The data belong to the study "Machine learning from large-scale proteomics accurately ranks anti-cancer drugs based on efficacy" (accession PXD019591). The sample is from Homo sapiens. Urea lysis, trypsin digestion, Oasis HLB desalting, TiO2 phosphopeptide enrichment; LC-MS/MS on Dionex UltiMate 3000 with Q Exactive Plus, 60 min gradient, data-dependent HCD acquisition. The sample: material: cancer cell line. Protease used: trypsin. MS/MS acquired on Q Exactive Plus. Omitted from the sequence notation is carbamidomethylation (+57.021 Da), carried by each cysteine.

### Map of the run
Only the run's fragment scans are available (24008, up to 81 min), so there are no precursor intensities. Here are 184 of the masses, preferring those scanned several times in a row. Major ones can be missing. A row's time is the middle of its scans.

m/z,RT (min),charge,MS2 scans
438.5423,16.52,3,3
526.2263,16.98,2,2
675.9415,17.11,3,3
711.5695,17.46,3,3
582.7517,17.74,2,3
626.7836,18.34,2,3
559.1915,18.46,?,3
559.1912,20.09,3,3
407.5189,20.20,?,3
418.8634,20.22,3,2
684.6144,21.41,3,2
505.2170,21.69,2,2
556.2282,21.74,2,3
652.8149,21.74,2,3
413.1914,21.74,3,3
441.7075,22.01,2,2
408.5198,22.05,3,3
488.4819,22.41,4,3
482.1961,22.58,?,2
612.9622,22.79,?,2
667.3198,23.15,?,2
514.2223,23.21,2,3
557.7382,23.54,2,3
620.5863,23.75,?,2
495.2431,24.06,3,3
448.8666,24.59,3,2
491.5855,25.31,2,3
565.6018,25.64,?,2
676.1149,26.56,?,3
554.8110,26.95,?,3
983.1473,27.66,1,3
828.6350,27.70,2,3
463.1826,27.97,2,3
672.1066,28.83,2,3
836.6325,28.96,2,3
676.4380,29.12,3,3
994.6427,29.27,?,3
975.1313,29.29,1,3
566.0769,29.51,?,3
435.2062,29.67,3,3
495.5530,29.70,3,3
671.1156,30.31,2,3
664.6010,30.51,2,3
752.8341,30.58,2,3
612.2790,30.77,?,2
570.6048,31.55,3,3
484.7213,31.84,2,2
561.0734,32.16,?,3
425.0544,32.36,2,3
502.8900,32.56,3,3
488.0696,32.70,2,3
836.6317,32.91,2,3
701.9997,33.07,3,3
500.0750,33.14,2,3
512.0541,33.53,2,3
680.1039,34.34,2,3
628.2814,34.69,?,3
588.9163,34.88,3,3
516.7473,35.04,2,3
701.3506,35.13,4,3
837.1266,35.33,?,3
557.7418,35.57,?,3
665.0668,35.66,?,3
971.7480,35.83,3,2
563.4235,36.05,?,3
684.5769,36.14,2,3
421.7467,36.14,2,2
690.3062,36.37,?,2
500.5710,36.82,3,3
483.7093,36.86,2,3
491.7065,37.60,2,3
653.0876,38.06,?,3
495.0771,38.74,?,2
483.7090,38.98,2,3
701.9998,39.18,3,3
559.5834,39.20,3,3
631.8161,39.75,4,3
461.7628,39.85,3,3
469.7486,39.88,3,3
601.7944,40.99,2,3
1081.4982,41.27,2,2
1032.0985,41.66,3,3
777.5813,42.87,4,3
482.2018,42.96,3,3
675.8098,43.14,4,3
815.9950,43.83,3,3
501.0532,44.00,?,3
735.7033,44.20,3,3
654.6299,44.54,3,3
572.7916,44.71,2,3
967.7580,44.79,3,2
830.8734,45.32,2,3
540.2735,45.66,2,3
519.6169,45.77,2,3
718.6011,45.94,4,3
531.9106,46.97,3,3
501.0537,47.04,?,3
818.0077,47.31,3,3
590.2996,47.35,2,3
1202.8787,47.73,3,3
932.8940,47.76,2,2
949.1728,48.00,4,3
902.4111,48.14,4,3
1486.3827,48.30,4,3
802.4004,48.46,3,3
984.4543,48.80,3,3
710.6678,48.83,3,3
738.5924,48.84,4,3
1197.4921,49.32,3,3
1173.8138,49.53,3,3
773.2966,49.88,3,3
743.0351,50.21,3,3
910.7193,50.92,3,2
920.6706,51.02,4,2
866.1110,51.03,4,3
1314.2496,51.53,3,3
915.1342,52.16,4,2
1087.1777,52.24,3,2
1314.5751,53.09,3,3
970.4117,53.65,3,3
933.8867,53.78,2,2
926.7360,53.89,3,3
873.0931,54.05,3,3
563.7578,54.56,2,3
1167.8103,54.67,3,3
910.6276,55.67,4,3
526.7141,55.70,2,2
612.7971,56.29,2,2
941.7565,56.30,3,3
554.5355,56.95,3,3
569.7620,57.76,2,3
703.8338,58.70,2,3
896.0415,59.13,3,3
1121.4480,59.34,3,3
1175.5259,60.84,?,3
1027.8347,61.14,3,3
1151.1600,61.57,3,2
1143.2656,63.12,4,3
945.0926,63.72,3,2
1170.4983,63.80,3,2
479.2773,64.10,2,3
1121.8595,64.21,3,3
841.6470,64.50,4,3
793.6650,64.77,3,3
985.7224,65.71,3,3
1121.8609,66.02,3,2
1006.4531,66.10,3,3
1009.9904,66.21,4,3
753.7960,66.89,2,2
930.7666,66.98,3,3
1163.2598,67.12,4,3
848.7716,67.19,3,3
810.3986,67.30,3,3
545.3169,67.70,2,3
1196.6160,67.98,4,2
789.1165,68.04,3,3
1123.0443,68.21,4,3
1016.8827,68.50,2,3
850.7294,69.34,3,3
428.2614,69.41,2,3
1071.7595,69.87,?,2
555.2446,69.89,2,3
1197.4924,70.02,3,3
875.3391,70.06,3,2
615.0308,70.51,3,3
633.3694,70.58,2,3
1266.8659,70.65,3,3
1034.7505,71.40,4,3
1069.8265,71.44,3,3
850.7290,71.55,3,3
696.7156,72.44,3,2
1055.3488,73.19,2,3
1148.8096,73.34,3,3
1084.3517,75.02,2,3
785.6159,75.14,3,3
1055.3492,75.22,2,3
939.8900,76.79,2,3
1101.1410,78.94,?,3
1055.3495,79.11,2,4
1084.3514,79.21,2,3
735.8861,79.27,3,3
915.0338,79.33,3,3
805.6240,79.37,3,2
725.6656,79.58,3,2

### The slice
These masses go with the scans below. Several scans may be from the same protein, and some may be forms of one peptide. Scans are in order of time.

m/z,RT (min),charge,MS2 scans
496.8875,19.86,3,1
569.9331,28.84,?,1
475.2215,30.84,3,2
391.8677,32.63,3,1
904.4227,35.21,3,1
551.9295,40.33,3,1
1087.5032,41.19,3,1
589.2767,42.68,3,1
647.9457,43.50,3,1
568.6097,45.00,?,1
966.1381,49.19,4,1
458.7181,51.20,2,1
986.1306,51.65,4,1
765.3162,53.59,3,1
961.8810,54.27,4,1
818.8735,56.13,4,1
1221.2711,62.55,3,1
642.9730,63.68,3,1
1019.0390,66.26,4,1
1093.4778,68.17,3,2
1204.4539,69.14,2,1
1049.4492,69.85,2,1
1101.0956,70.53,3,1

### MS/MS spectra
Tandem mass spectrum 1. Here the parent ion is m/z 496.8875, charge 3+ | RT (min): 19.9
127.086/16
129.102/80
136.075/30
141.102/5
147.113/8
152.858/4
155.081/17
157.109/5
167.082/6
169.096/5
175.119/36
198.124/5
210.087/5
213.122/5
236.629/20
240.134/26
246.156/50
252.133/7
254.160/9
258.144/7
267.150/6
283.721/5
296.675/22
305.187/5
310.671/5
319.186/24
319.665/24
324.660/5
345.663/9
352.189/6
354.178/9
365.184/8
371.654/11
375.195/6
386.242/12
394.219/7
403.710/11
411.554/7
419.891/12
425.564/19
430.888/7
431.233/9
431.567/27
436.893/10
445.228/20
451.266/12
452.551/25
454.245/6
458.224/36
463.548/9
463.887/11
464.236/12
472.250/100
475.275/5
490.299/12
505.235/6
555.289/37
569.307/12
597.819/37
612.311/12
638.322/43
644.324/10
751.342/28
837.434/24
Labelled peaks:
157.109 → y1-H2O
175.119 → y1
236.629 → y4^2
240.134 → b2-H2O
246.156 → y2
258.144 → b2
319.186 → b6-H3PO4^2
375.195 → y3
386.242 → b3
454.245 → y4-H2O
472.250 → y4
555.289 → y5-H3PO4
Putative peptide: KEKT[Phospho]PATT[Phospho]PEAR
Conf.: 0.90
Alternative assignments: KEKTPAT[Phospho]T[Phospho]PEAR [0.05]
Too few site-determining ions to place the modification firmly.
From: THO complex subunit 2 (THOC2, Q8NI27)

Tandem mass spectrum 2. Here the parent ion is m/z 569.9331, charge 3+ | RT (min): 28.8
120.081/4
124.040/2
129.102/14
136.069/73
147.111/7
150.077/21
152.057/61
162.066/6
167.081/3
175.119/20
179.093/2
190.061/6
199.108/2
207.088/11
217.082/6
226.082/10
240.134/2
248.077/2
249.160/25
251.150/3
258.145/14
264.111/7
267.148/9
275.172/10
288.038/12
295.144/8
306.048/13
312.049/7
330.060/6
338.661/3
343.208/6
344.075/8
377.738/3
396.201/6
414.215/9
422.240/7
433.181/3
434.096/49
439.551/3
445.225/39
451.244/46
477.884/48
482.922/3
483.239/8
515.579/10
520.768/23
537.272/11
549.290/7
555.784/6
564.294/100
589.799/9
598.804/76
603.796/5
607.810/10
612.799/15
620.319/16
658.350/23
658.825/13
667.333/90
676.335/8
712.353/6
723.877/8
Labelled peaks:
175.119 → y1
217.082 → int(ES)
240.134 → int(VTG-H2O)
249.160 → a2
251.150 → int(LH)
258.145 → int(VTG)
396.201 → b3-H2O
414.215 → b3
451.244 → y8^2
477.884 → y12^3
483.239 → b4-H3PO4
515.579 → y13^3
537.272 → precursor-H3PO4^3
555.784 → y10-NH3^2
564.294 → y10^2
598.804 → y11-H3PO4^2
658.350 → y6
667.333 → y12-H3PO4^2
723.877 → y13-H3PO4^2
Putative peptide: YLHS[Phospho]PESRPVTGER
Conf.: 0.98
From: Histone acetyltransferase KAT6B (KAT6B, Q8WYB5)

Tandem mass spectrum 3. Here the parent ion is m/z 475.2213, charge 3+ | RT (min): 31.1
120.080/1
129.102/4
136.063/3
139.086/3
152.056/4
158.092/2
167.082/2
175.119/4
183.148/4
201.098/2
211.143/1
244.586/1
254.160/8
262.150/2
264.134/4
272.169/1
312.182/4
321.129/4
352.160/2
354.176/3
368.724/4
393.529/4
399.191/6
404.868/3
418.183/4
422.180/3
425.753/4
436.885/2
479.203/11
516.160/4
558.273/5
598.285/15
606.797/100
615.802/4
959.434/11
Labelled peaks:
158.092 → y1-NH3
175.119 → y1
183.148 → a2
211.143 → b2
254.160 → int(PR)
262.150 → y2
422.180 → y3
479.203 → y4
558.273 → y10-H3PO4^2
606.797 → y11-H3PO4^2
959.434 → y9-H3PO4
Putative peptide: IPRPSVS[Phospho]QGCSR
Conf.: 0.65
Alternative assignments: IPRPS[Phospho]VSQGCSR [0.35]
Too few site-determining ions to place the modification firmly.
From: CLIP-associating protein 2 (CLASP2, O75122)

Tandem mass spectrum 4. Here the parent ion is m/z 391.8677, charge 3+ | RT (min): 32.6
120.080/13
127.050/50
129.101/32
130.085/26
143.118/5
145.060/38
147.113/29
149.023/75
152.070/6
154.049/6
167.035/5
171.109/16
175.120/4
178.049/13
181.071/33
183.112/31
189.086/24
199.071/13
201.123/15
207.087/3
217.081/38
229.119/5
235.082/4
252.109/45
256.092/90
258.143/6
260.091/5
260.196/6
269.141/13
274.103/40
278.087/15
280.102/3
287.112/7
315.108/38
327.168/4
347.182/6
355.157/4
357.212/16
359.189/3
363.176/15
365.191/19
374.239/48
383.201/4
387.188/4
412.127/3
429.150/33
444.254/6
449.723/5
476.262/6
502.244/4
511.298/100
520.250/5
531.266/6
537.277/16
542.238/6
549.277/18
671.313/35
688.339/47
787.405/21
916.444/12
Labelled peaks: nothing assigned
Putative peptide: unassigned

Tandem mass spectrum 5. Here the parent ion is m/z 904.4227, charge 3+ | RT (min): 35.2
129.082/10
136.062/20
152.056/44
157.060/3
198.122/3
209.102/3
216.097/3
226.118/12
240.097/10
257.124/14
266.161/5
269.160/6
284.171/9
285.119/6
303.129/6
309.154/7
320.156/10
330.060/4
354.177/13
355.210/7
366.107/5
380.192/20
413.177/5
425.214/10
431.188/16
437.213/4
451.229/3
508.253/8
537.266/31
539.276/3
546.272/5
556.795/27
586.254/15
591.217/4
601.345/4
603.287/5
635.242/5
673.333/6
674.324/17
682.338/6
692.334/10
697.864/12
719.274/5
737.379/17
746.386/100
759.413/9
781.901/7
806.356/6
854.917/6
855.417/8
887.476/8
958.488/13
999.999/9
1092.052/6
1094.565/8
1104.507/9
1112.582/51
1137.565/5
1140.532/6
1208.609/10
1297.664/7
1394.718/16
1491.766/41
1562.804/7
Labelled peaks:
157.060 → b2-H2O
198.122 → int(QP-CO)
209.102 → int(AH)
216.097 → int(SQ)
226.118 → int(QP)
257.124 → int(QQ)
266.161 → y2-H2O
284.171 → y2
285.119 → b3-H2O
303.129 → b3
354.177 → int(QQP)
355.210 → y3
366.107 → int(PST[Phospho])
380.192 → int(PPGQ)
413.177 → b4-H2O
425.214 → int(PQQA)
431.188 → b4
508.253 → int(PGQPQ)
556.795 → y10^2
591.217 → int(PST[Phospho]PQ)
601.345 → y5
697.864 → y13^2
719.274 → int(PST[Phospho]PQQ)
737.379 → y14-H2O^2
746.386 → y14^2
759.413 → y7
781.901 → y15^2
887.476 → y8
958.488 → y18^2
1092.052 → y21-H3PO4^2
1094.565 → y10-H2O
1112.582 → y10
1297.664 → y12
1394.718 → y13
1491.766 → y14
1562.804 → y15
Putative peptide: SSQQPST[Phospho]PQQAPPGQPQQGTFVAHK
Conf.: 0.90
Alternative assignments: SSQQPS[Phospho]TPQQAPPGQPQQGTFVAHK [0.10]
Too few site-determining ions to place the modification firmly.
From: Zinc finger CCCH domain-containing protein 18 (ZC3H18, Q86VM9)

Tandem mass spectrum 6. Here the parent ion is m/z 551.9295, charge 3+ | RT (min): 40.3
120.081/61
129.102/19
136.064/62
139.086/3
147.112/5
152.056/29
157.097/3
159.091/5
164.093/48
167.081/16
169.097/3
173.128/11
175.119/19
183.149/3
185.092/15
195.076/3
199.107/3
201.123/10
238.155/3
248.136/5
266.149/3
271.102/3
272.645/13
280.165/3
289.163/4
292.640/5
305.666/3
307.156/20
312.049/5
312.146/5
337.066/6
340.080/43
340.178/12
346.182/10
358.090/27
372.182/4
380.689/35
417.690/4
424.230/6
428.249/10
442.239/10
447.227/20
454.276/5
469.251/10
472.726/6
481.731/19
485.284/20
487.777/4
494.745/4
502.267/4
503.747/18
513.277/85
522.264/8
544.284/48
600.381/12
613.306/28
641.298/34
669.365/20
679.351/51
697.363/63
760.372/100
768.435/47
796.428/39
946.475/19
Labelled peaks:
120.081 → F immonium
157.097 → int(SP-CO)
167.081 → int(SP-H2O)
169.097 → int(AP)
175.119 → y1
185.092 → int(SP)
199.107 → int(PT)
248.136 → b5-H2O^2
272.645 → y5^2
289.163 → y2
305.666 → b6^2
307.156 → y6-H3PO4^2
340.178 → b7-H2O^2
346.182 → y3
380.689 → y7-H3PO4^2
424.230 → b4-H2O
442.239 → b4
447.227 → y4
485.284 → a5
513.277 → b5
522.264 → y10-H3PO4^2
544.284 → y5
613.306 → y6-H3PO4
669.365 → a7
679.351 → b7-H2O
697.363 → b7
760.372 → y7-H3PO4
768.435 → a8
796.428 → b8
946.475 → y9-H3PO4
Putative peptide: RSPTAPSVFS[Phospho]PTGNR
Conf.: 0.99
From: Negative elongation factor A (NELFA, Q9H3P2)

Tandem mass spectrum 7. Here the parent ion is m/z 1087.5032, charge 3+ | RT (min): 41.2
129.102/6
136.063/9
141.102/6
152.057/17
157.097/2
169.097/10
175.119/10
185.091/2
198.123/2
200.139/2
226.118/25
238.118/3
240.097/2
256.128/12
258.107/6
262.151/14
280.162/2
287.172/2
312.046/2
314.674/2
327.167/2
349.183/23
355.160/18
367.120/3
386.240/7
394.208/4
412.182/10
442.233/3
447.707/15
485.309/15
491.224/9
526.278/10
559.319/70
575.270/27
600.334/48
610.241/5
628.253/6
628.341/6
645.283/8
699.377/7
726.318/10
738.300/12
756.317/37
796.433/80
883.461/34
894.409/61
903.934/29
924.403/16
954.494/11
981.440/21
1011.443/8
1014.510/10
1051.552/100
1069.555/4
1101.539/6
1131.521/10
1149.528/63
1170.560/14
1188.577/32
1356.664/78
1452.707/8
Labelled peaks:
141.102 → int(PA-CO)
157.097 → int(PS-CO)
169.097 → int(PA)
175.119 → y1
185.091 → int(PS)
198.123 → int(PQ-CO)
200.139 → b2
226.118 → int(PQ)
238.118 → int(SPA-H2O)
240.097 → int(QE-H2O)
256.128 → int(SPA)
258.107 → int(QE)
262.151 → y2
280.162 → y5^2
287.172 → b3
314.674 → y6-H3PO4^2
327.167 → int(ASPA)
349.183 → y3
355.160 → int(PQE)
386.240 → b4
394.208 → int(PAPQ)
412.182 → int(PQEG)
442.233 → y9-H3PO4^2
447.707 → y8^2
485.309 → b5
491.224 → y9^2
526.278 → y11-H3PO4^2
559.319 → y5
575.270 → y11^2
600.334 → b6
628.253 → int(PQEGSE)
628.341 → y6-H3PO4
699.377 → y7-H3PO4
726.318 → y6
796.433 → y8-H3PO4
883.461 → y9-H3PO4
894.409 → y8
903.934 → y18-H3PO4^2
954.494 → y10-H3PO4
981.440 → y9
1014.510 → b10
1051.552 → y11-H3PO4
1101.539 → b11
1131.521 → y11-H2O
1149.528 → y11
1170.560 → b12-H2O
1188.577 → b12
1356.664 → b14
1452.707 → y15-H3PO4
Putative peptide: KASVVDPSTESSPAPQEGSEQPASPAS[Phospho]PLSSR
Conf.: 0.99
From: TBC1 domain family member 9B (TBC1D9B, Q66K14)

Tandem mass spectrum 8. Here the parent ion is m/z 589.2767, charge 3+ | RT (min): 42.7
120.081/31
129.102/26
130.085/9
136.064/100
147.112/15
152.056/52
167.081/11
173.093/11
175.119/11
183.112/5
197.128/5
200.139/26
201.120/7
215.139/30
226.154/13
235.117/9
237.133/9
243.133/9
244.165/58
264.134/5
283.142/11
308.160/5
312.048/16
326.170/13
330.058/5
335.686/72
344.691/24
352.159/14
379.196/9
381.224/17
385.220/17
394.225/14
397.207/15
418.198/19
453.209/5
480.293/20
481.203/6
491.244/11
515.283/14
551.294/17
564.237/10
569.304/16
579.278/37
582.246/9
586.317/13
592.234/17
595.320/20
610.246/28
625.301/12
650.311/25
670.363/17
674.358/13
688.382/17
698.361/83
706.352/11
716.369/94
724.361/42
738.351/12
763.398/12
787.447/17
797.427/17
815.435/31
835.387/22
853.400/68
Labelled peaks:
120.081 → F immonium
129.102 → y1-H2O
130.085 → y1-NH3
147.112 → y1
226.154 → y2-H2O
244.165 → y2
352.159 → int(DVH)
381.224 → y3
418.198 → y7-H2O^2
480.293 → y4
481.203 → int(EDVH)
569.304 → b5-H3PO4
595.320 → y5
706.352 → y6-H2O
716.369 → b6-H3PO4
724.361 → y6
815.435 → b7-H3PO4
835.387 → y7-H2O
853.400 → y7
Putative peptide: ETRIS[Phospho]FVEEDVHPK
Conf.: 0.85
Alternative assignments: ET[Phospho]RISFVEEDVHPK [0.10]
Too few site-determining ions to place the modification firmly.
From: Protein ELYS (AHCTF1, Q8WYP5)

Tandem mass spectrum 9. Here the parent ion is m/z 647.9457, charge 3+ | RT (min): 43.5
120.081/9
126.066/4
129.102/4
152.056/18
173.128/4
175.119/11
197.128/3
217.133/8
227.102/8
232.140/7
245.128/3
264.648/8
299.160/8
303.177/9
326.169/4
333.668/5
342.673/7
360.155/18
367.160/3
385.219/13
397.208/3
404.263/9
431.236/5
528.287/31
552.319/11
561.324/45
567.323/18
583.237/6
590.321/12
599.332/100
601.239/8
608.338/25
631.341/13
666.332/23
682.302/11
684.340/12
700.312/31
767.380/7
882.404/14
Labelled peaks:
120.081 → F immonium
175.119 → y1
197.128 → b2
232.140 → y2
264.648 → y5^2
299.160 → y6-H3PO4^2
303.177 → y3
326.169 → b3
342.673 → y7-H3PO4^2
360.155 → int(PFD)
397.208 → b4
431.236 → y4
528.287 → y5
682.302 → b7-H2O
684.340 → y7-H3PO4
700.312 → b7
Putative peptide: VPEASSEPFDTSS[Phospho]PQAGR
Conf.: 0.90
Alternative assignments: VPEASSEPFDTS[Phospho]SPQAGR [0.05]
Too few site-determining ions to place the modification firmly.
From: Zinc fingers and homeoboxes protein 3 (ZHX3, Q9H4I2)

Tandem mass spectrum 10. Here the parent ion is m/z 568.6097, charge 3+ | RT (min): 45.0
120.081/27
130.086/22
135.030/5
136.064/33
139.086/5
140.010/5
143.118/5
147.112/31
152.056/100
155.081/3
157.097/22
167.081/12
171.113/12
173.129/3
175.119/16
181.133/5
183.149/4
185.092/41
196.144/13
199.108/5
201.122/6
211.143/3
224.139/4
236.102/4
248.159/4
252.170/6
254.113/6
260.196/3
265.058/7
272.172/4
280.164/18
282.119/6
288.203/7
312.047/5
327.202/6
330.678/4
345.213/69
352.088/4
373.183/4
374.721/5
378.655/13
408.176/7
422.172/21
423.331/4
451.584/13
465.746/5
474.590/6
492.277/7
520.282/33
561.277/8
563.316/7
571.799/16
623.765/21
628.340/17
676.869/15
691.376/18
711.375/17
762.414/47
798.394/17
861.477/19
Labelled peaks:
120.081 → F immonium
130.086 → y1-NH3
140.010 → a1
143.118 → int(VA-CO)
147.112 → y1
157.097 → int(PS-CO)
167.081 → b2-H3PO4
171.113 → int(VA)
173.129 → int(LS-CO)
183.149 → int(PL-CO)
185.092 → int(PS)
199.108 → int(PT)
201.122 → int(LS)
211.143 → int(PL)
248.159 → y2
254.113 → b3-H3PO4
265.058 → b2
282.119 → int(SGH)
327.202 → y3-H2O
345.213 → y3
352.088 → b3
373.183 → b8-H3PO4^2
422.172 → b8^2
451.584 → y13^3
492.277 → y4
563.316 → y5
571.799 → y11^2
628.340 → y12^2
676.869 → y13^2
691.376 → y6
711.375 → y14-H2O^2
762.414 → y7
861.477 → y8
Putative peptide: S[Phospho]PSPLSGHVAQAFPTK
Conf.: 0.50
Alternative assignments: SPS[Phospho]PLSGHVAQAFPTK [0.50]
Too few site-determining ions to place the modification firmly.
From: Microtubule-associated serine/threonine-protein kinase 2 (MAST2, Q6P0Q8)

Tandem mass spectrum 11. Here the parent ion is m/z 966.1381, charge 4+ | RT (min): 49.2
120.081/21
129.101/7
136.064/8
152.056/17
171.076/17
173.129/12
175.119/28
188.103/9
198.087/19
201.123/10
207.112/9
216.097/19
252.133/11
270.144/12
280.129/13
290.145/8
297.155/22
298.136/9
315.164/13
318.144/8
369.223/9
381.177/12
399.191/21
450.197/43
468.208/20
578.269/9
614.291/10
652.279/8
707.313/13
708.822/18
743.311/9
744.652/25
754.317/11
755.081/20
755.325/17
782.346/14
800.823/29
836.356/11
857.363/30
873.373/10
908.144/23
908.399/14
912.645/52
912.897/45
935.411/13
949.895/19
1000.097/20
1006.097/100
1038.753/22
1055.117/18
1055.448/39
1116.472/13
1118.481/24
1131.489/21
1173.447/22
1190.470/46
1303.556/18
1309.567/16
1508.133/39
Labelled peaks:
120.081 → F immonium
175.119 → y1
188.103 → a2
198.087 → b2-H2O
216.097 → b2
290.145 → y2
297.155 → b3-H2O
298.136 → b3-NH3
315.164 → b3
399.191 → b4-NH3
578.269 → y4
707.313 → y5
836.356 → y6
1116.472 → b20-H3PO4^2
Putative peptide: QSVTS[Phospho]FPDADAFHHQVHDDDLLS[Phospho]SSEEECKDR
Conf.: 0.20
Alternative assignments: QSVTS[Phospho]FPDADAFHHQVHDDDLLSSS[Phospho]EEECKDR [0.15]; QSVTS[Phospho]FPDADAFHHQVHDDDLLSS[Phospho]SEEECKDR [0.15]; QSVTSFPDADAFHHQVHDDDLLS[Phospho]SS[Phospho]EEECKDR [0.10]
Too few site-determining ions to place the modification firmly.
From: Emerin (EMD, P50402), if the peptide is right

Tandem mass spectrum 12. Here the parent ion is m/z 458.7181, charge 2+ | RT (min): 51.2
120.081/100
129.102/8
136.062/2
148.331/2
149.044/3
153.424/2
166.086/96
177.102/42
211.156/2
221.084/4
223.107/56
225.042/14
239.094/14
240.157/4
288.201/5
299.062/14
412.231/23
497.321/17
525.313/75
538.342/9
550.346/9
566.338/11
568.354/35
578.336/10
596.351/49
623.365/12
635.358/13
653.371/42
Labelled peaks: nothing assigned
Putative peptide: no peptide assigned

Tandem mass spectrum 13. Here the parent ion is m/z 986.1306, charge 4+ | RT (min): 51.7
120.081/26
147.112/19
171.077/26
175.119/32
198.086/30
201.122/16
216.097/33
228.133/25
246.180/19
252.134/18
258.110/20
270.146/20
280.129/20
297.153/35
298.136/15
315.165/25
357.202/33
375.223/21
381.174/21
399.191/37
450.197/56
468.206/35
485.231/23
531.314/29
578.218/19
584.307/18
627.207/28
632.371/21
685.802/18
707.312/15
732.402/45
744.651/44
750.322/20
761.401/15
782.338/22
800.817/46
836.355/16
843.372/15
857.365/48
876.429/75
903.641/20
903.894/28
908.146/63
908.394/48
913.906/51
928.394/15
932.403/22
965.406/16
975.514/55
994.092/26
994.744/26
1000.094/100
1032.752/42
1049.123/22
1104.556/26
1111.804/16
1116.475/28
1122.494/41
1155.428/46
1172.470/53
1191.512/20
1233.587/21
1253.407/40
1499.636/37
Labelled peaks:
120.081 → F immonium
175.119 → y1
198.086 → b2-H2O
216.097 → b2
297.153 → b3-H2O
298.136 → b3-NH3
315.165 → b3
485.231 → b5-H3PO4
707.312 → y5
836.355 → y6
1116.475 → b20-H3PO4^2
Putative peptide: QSVTS[Phospho]FPDADAFHHQVHDDDLLS[Phospho]SS[Phospho]EEECKDR
Conf.: 0.20
Alternative assignments: QSVTS[Phospho]FPDADAFHHQVHDDDLLSS[Phospho]S[Phospho]EEECKDR [0.20]; QSVTSFPDADAFHHQVHDDDLLS[Phospho]S[Phospho]S[Phospho]EEECKDR [0.15]; QSVTS[Phospho]FPDADAFHHQVHDDDLLS[Phospho]S[Phospho]SEEECKDR [0.15]
Too few site-determining ions to place the modification firmly.
From: Emerin (EMD, P50402), if the peptide is right

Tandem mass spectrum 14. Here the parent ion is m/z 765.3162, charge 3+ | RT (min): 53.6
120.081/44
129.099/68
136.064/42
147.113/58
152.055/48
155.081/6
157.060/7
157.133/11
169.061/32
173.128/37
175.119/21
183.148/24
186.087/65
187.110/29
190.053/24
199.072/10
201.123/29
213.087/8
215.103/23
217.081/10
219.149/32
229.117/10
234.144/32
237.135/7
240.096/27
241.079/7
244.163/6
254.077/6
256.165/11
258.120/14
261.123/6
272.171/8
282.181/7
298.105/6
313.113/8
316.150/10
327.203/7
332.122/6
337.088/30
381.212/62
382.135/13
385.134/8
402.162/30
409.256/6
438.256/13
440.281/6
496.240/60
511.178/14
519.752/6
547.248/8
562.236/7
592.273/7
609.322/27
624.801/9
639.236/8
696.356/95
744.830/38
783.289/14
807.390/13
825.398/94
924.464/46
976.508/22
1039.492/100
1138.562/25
Labelled peaks:
120.081 → F immonium
147.113 → y1
169.061 → b2-NH3
173.128 → int(SI-CO)
186.087 → b2
199.072 → int(ES-H2O)
201.123 → int(SI)
215.103 → int(VD)
217.081 → int(ES)
229.117 → int(VE)
234.144 → y2
298.105 → b3-NH3
316.150 → int(VES)
381.212 → y3
385.134 → b4-NH3
402.162 → b4
496.240 → y4
609.322 → y5
624.801 → y11-H2O^2
696.356 → y6
807.390 → y7-H2O
825.398 → y7
924.464 → y8
1039.492 → y9
1138.562 → y10
Putative peptide: GQESSS[Phospho]DQEQVDVESIDFSK
Conf.: 0.45
Alternative assignments: GQESS[Phospho]SDQEQVDVESIDFSK [0.45]; GQES[Phospho]SSDQEQVDVESIDFSK [0.05]
Too few site-determining ions to place the modification firmly.
From: Chromosome alignment-maintaining phosphoprotein 1 (CHAMP1, Q96JM3)

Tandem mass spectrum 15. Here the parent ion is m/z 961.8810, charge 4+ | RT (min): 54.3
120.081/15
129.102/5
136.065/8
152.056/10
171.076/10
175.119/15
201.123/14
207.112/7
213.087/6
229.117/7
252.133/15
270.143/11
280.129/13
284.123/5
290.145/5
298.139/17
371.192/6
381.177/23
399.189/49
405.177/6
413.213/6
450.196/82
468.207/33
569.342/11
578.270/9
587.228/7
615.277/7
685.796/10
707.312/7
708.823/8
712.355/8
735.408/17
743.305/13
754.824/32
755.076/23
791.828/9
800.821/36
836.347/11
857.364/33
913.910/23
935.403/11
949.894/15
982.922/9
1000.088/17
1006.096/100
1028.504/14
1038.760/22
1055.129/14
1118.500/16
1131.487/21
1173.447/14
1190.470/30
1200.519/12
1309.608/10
Labelled peaks: nothing assigned
Putative peptide: not identified

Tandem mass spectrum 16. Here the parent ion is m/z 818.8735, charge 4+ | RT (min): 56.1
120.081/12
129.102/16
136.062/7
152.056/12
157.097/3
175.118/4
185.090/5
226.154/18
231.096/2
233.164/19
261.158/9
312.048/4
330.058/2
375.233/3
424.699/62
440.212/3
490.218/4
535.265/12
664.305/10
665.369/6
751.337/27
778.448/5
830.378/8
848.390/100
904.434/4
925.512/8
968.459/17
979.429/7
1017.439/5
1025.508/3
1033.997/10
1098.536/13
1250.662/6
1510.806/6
Labelled peaks:
120.081 → F immonium
157.097 → int(PS-CO)
175.118 → y1
185.090 → int(PS)
226.154 → int(PK)
231.096 → int(TE)
233.164 → a2
261.158 → b2
375.233 → y3
424.699 → y7^2
440.212 → int(PNLD)
490.218 → y8^2
535.265 → y4
664.305 → y5
751.337 → y6
830.378 → y7-H2O
848.390 → y7
925.512 → b8
979.429 → y8
1098.536 → b19-H3PO4^2
1250.662 → b11-H2O
1510.806 → b13
Putative peptide: IFPKPNLDITEEIKEDS[Phospho]DEMPSECISR
Conf.: 0.65
Alternative assignments: IFPKPNLDIT[Phospho]EEIKEDSDEMPSECISR [0.25]
Too few site-determining ions to place the modification firmly.
From: RNA-binding region-containing protein 3 (RNPC3, Q96LT9)

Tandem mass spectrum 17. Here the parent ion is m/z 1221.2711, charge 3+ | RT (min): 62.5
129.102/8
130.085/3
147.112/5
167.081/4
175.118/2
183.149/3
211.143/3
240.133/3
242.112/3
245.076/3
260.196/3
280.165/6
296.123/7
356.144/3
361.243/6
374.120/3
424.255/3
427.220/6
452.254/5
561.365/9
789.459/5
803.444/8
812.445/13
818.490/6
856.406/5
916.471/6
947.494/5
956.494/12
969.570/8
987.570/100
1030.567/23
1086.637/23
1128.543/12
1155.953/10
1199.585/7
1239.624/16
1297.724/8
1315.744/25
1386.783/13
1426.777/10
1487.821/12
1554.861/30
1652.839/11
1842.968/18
Labelled peaks:
129.102 → y1-H2O
130.085 → y1-NH3
147.112 → y1
183.149 → int(PL-CO)
211.143 → int(PL)
242.112 → b3-H3PO4
260.196 → y2
356.144 → int(PEE)
361.243 → y3
427.220 → int(PSLE)
452.254 → b5-H3PO4
561.365 → y5
818.490 → b8-H3PO4
916.471 → b8
956.494 → y18-H3PO4^2
969.570 → y9-H2O
987.570 → y9
1030.567 → b10-H3PO4
1086.637 → y10
1128.543 → b10
1199.585 → b11
1297.724 → b13-H3PO4
1315.744 → y12
1386.783 → y13
1426.777 → b14-H3PO4
1487.821 → y14
1554.861 → b15-H3PO4
1652.839 → b15
1842.968 → y17
Putative peptide: TAS[Phospho]PLPLRPDAPVEKS[Phospho]PEETATQVPSLESLTLK
Conf.: 0.70
Alternative assignments: T[Phospho]ASPLPLRPDAPVEKS[Phospho]PEETATQVPSLESLTLK [0.30]
Too few site-determining ions to place the modification firmly.
From: Chromodomain-helicase-DNA-binding protein 8 (CHD8, Q9HCK8)

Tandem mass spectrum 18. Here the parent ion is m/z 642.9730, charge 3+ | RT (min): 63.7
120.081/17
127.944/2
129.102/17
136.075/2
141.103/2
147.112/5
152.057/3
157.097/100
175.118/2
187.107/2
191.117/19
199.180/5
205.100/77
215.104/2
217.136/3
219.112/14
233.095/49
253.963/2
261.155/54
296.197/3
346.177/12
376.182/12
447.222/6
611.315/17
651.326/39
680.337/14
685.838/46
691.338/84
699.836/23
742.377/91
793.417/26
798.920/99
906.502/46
Labelled peaks:
120.081 → F immonium
129.102 → y1-H2O
147.112 → y1
187.107 → y2-NH3
191.117 → int(FA-CO)
205.100 → a2
219.112 → int(FA)
233.095 → b2
261.155 → y3
346.177 → b3
376.182 → y4
447.222 → y5
611.315 → int(PERLD)
651.326 → y12^2
685.838 → y13-H3PO4^2
691.338 → y7
742.377 → y14-H3PO4^2
798.920 → y15-H3PO4^2
Putative peptide: TMIIS[Phospho]PERLDPFADGGK
Conf.: 0.99
From: Splicing factor 3B subunit 1 (SF3B1, O75533)

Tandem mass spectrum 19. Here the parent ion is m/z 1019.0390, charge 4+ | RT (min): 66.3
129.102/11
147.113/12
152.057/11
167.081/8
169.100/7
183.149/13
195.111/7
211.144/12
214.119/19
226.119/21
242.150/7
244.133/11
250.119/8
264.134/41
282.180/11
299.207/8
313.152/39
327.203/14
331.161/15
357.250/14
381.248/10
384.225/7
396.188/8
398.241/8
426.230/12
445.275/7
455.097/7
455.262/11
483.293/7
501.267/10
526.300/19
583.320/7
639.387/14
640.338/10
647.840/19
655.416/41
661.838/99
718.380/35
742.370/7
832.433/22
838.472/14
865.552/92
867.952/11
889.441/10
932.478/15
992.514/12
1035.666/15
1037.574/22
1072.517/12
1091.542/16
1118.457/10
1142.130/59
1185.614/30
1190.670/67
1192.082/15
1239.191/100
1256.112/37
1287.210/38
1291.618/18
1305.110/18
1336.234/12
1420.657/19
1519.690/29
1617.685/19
Labelled peaks:
129.102 → y1-H2O
147.113 → y1
214.119 → b3
282.180 → int(PLA)
299.207 → a4
327.203 → b4
381.248 → int(GLPL)
384.225 → int(AALQ)
445.275 → y4
455.262 → b5
526.300 → b6
583.320 → int(PPPPPP)
639.387 → b7
655.416 → y6
838.472 → b9
865.552 → y8
1035.666 → y10
1037.574 → b11
1142.130 → y21^2
1190.670 → y22^2
1239.191 → y23^2
1336.234 → y25^2
Putative peptide: AAALQALQAQAPTS[Phospho]PPPPPPPLKAEQEEEGLPLPLANIK
Conf.: 0.80
Alternative assignments: AAALQALQAQAPT[Phospho]SPPPPPPPLKAEQEEEGLPLPLANIK [0.10]
Too few site-determining ions to place the modification firmly.
From: Zinc finger protein 579 (ZNF579, Q8NAF0)

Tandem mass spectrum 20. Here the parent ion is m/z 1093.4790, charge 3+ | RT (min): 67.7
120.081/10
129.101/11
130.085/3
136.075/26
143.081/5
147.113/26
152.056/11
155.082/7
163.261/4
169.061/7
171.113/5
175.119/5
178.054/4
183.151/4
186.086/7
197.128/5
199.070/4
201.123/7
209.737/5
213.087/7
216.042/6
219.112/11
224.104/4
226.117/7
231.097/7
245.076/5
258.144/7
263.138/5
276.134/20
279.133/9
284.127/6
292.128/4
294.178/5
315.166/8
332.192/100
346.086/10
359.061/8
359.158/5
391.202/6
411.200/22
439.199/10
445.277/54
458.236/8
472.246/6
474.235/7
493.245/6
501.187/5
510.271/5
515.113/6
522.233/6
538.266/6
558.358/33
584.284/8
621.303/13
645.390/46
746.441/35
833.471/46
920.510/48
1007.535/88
Labelled peaks:
120.081 → F immonium
129.101 → y1-H2O
130.085 → y1-NH3
136.075 → Y immonium
143.081 → int(AA)
147.113 → y1
171.113 → int(LG)
186.086 → int(GQ)
201.123 → int(VT)
213.087 → int(TE-H2O)
219.112 → b2
231.097 → int(TE)
245.076 → int(ED)
258.144 → y2-NH3
263.138 → int(YV)
276.134 → b3
292.128 → int(AGY)
315.166 → y3-NH3
332.192 → y3
346.086 → int(DDD)
411.200 → a4
439.199 → b4
445.277 → y4
510.271 → a5
538.266 → b5
558.358 → y5
621.303 → b6-H2O
645.390 → y6
746.441 → y7
833.471 → y8
920.510 → y9
1007.535 → y10
Putative peptide: FAGYVTS[Phospho]IAATELEDDDDDYSSSTSLLGQK
Conf.: 0.45
Alternative assignments: FAGYVTSIAAT[Phospho]ELEDDDDDYSSSTSLLGQK [0.20]; FAGYVT[Phospho]SIAATELEDDDDDYSSSTSLLGQK [0.20]
Too few site-determining ions to place the modification firmly.
From: Splicing factor 3B subunit 1 (SF3B1, O75533)

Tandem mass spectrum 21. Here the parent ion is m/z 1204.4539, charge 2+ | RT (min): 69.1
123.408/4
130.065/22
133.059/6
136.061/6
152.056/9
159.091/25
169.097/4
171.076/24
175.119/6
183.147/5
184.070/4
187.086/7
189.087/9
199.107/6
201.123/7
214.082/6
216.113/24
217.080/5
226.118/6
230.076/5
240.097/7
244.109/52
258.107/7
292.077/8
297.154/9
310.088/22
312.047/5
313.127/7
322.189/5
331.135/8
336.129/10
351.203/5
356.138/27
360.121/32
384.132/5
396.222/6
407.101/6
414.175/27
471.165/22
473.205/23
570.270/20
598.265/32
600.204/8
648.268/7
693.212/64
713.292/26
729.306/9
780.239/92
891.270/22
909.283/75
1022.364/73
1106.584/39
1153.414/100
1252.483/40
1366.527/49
Labelled peaks:
159.091 → W immonium
171.076 → int(ST-H2O)
189.087 → int(ST)
216.113 → a2
217.080 → int(SE)
244.109 → b2
292.077 → y2-H2O
310.088 → y2
313.127 → b3-H2O
331.135 → b3
356.138 → int(SHM)
384.132 → int(HMD)
407.101 → y3-H2O
414.175 → b4-H2O
471.165 → int(SHMD)
648.268 → b6
693.212 → y5
780.239 → y6
891.270 → y7-H2O
909.283 → y7
1022.364 → y8
1153.414 → y9
1252.483 → y10
1366.527 → y11
Putative peptide: GWSTSENS[Phospho]LNVMLESHMDCM
Conf.: 0.80
Alternative assignments: GWSTS[Phospho]ENSLNVMLESHMDCM [0.10]; GWST[Phospho]SENSLNVMLESHMDCM [0.05]; GWS[Phospho]TSENSLNVMLESHMDCM [0.05]
Too few site-determining ions to place the modification firmly.
From: Histone chaperone ASF1A (ASF1A, Q9Y294)

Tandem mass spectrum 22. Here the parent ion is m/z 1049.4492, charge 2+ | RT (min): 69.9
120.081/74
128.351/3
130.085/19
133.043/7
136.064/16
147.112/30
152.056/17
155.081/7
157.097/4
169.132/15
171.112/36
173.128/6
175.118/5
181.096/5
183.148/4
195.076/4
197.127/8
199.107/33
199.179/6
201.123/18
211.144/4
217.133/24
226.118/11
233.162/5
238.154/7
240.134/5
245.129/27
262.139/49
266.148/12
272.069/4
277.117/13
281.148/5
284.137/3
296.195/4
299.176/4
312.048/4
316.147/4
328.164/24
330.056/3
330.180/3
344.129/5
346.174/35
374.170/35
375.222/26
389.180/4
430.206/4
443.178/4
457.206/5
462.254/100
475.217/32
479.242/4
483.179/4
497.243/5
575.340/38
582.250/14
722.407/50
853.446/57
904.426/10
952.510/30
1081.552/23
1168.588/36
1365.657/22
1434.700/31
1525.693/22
Labelled peaks:
120.081 → F immonium
130.085 → y1-NH3
133.043 → C(cam) immonium
147.112 → y1
171.112 → a2
173.128 → int(LS-CO)
181.096 → b2-H2O
199.107 → b2
201.123 → int(LS)
217.133 → int(PF-CO)
245.129 → int(PF)
262.139 → y2
277.117 → int(FE)
316.147 → int(SEV)
328.164 → b3-H2O
346.174 → b3
374.170 → int(PFE)
375.222 → y3
457.206 → b4-H2O
462.254 → y4
475.217 → b4
575.340 → y5
722.407 → y6
853.446 → y7
952.510 → y8
1081.552 → y9
1168.588 → y10
1365.657 → y12-H3PO4
1525.693 → y13-H3PO4
Putative peptide: TPFECS[Phospho]QSEVMFLSLDK
Conf.: 0.99
From: Interleukin-1 receptor-associated kinase 3 (IRAK3, Q9Y616)

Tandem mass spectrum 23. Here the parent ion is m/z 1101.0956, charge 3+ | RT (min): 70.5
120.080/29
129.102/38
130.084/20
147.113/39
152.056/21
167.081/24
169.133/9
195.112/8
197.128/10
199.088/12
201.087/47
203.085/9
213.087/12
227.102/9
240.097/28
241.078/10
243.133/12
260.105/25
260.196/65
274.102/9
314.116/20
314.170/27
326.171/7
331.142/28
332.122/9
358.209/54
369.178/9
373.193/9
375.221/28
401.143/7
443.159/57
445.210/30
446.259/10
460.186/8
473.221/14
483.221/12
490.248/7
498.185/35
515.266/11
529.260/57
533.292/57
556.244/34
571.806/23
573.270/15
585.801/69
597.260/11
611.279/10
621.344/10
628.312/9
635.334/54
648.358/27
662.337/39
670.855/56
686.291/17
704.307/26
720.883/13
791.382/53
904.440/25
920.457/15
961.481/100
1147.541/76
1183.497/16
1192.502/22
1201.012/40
Labelled peaks:
120.080 → F immonium
129.102 → y1-H2O
130.084 → y1-NH3
147.113 → y1
169.133 → int(PV-CO)
197.128 → int(PV)
201.087 → int(AE)
203.085 → int(MA)
243.133 → int(EL)
260.105 → b2
260.196 → y2
274.102 → int(SAD)
314.116 → b3-NH3
314.170 → int(AEL)
331.142 → b3
369.178 → int(PVGD)
375.221 → y3
401.143 → int(GDNN)
443.159 → b4-NH3
445.210 → int(MAEL)
446.259 → y4
460.186 → b4
483.221 → int(PVGDN)
533.292 → y5
556.244 → b5-NH3
573.270 → b5
597.260 → int(PVGDNN)
662.337 → y6
686.291 → b6-H2O
704.307 → b6
791.382 → y7
961.481 → y9
1147.541 → y11
Putative peptide: QMAELMPVGDNNFS[Phospho]DS[Phospho]EEGEGLEESADIK
Conf.: 0.99
From: RE1-silencing transcription factor (REST, Q13127)

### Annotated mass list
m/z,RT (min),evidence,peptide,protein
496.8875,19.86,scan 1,KEKT[Phospho]PATT[Phospho]PEAR (site uncertain),THOC2
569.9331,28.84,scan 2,YLHS[Phospho]PESRPVTGER,KAT6B
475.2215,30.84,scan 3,IPRPSVS[Phospho]QGCSR (site uncertain),CLASP2
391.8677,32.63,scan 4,unknown,-
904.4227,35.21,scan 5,SSQQPST[Phospho]PQQAPPGQPQQGTFVAHK (site uncertain),ZC3H18
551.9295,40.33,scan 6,RSPTAPSVFS[Phospho]PTGNR,NELFA
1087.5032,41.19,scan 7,KASVVDPSTESSPAPQEGSEQPASPAS[Phospho]PLSSR,TBC1D9B
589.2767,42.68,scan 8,ETRIS[Phospho]FVEEDVHPK (site uncertain),AHCTF1
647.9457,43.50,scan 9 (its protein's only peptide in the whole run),VPEASSEPFDTSS[Phospho]PQAGR (site uncertain),ZHX3 (rests on one peptide)
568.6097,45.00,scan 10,S[Phospho]PSPLSGHVAQAFPTK (site uncertain),MAST2
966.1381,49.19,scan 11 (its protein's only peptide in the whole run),QSVTS[Phospho]FPDADAFHHQVHDDDLLS[Phospho]SSEEECKDR (only a guess),"EMD, if the peptide is right (rests on one peptide)"
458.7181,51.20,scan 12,unknown,-
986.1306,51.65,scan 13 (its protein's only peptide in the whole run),QSVTS[Phospho]FPDADAFHHQVHDDDLLS[Phospho]SS[Phospho]EEECKDR (only a guess),"EMD, if the peptide is right (rests on one peptide)"
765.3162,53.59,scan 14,GQESSS[Phospho]DQEQVDVESIDFSK (site uncertain),CHAMP1
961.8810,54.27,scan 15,unknown,-
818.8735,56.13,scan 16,IFPKPNLDITEEIKEDS[Phospho]DEMPSECISR (site uncertain),RNPC3
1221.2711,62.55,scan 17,TAS[Phospho]PLPLRPDAPVEKS[Phospho]PEETATQVPSLESLTLK (site uncertain),CHD8
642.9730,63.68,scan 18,TMIIS[Phospho]PERLDPFADGGK,SF3B1
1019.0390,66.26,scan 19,AAALQALQAQAPTS[Phospho]PPPPPPPLKAEQEEEGLPLPLANIK (site uncertain),ZNF579
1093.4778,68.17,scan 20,FAGYVTS[Phospho]IAATELEDDDDDYSSSTSLLGQK (site uncertain),SF3B1
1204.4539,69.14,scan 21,GWSTSENS[Phospho]LNVMLESHMDCM (site uncertain),ASF1A
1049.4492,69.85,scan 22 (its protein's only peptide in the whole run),TPFECS[Phospho]QSEVMFLSLDK,IRAK3 (rests on one peptide)
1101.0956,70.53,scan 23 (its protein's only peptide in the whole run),QMAELMPVGDNNFS[Phospho]DS[Phospho]EEGEGLEESADIK,REST (rests on one peptide)

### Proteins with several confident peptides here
- Scans 18 and 20: 2 peptides of Splicing factor 3B subunit 1 (SF3B1, O75533). These scans cover residues 51-80 and 125-141 of its 1304 residues.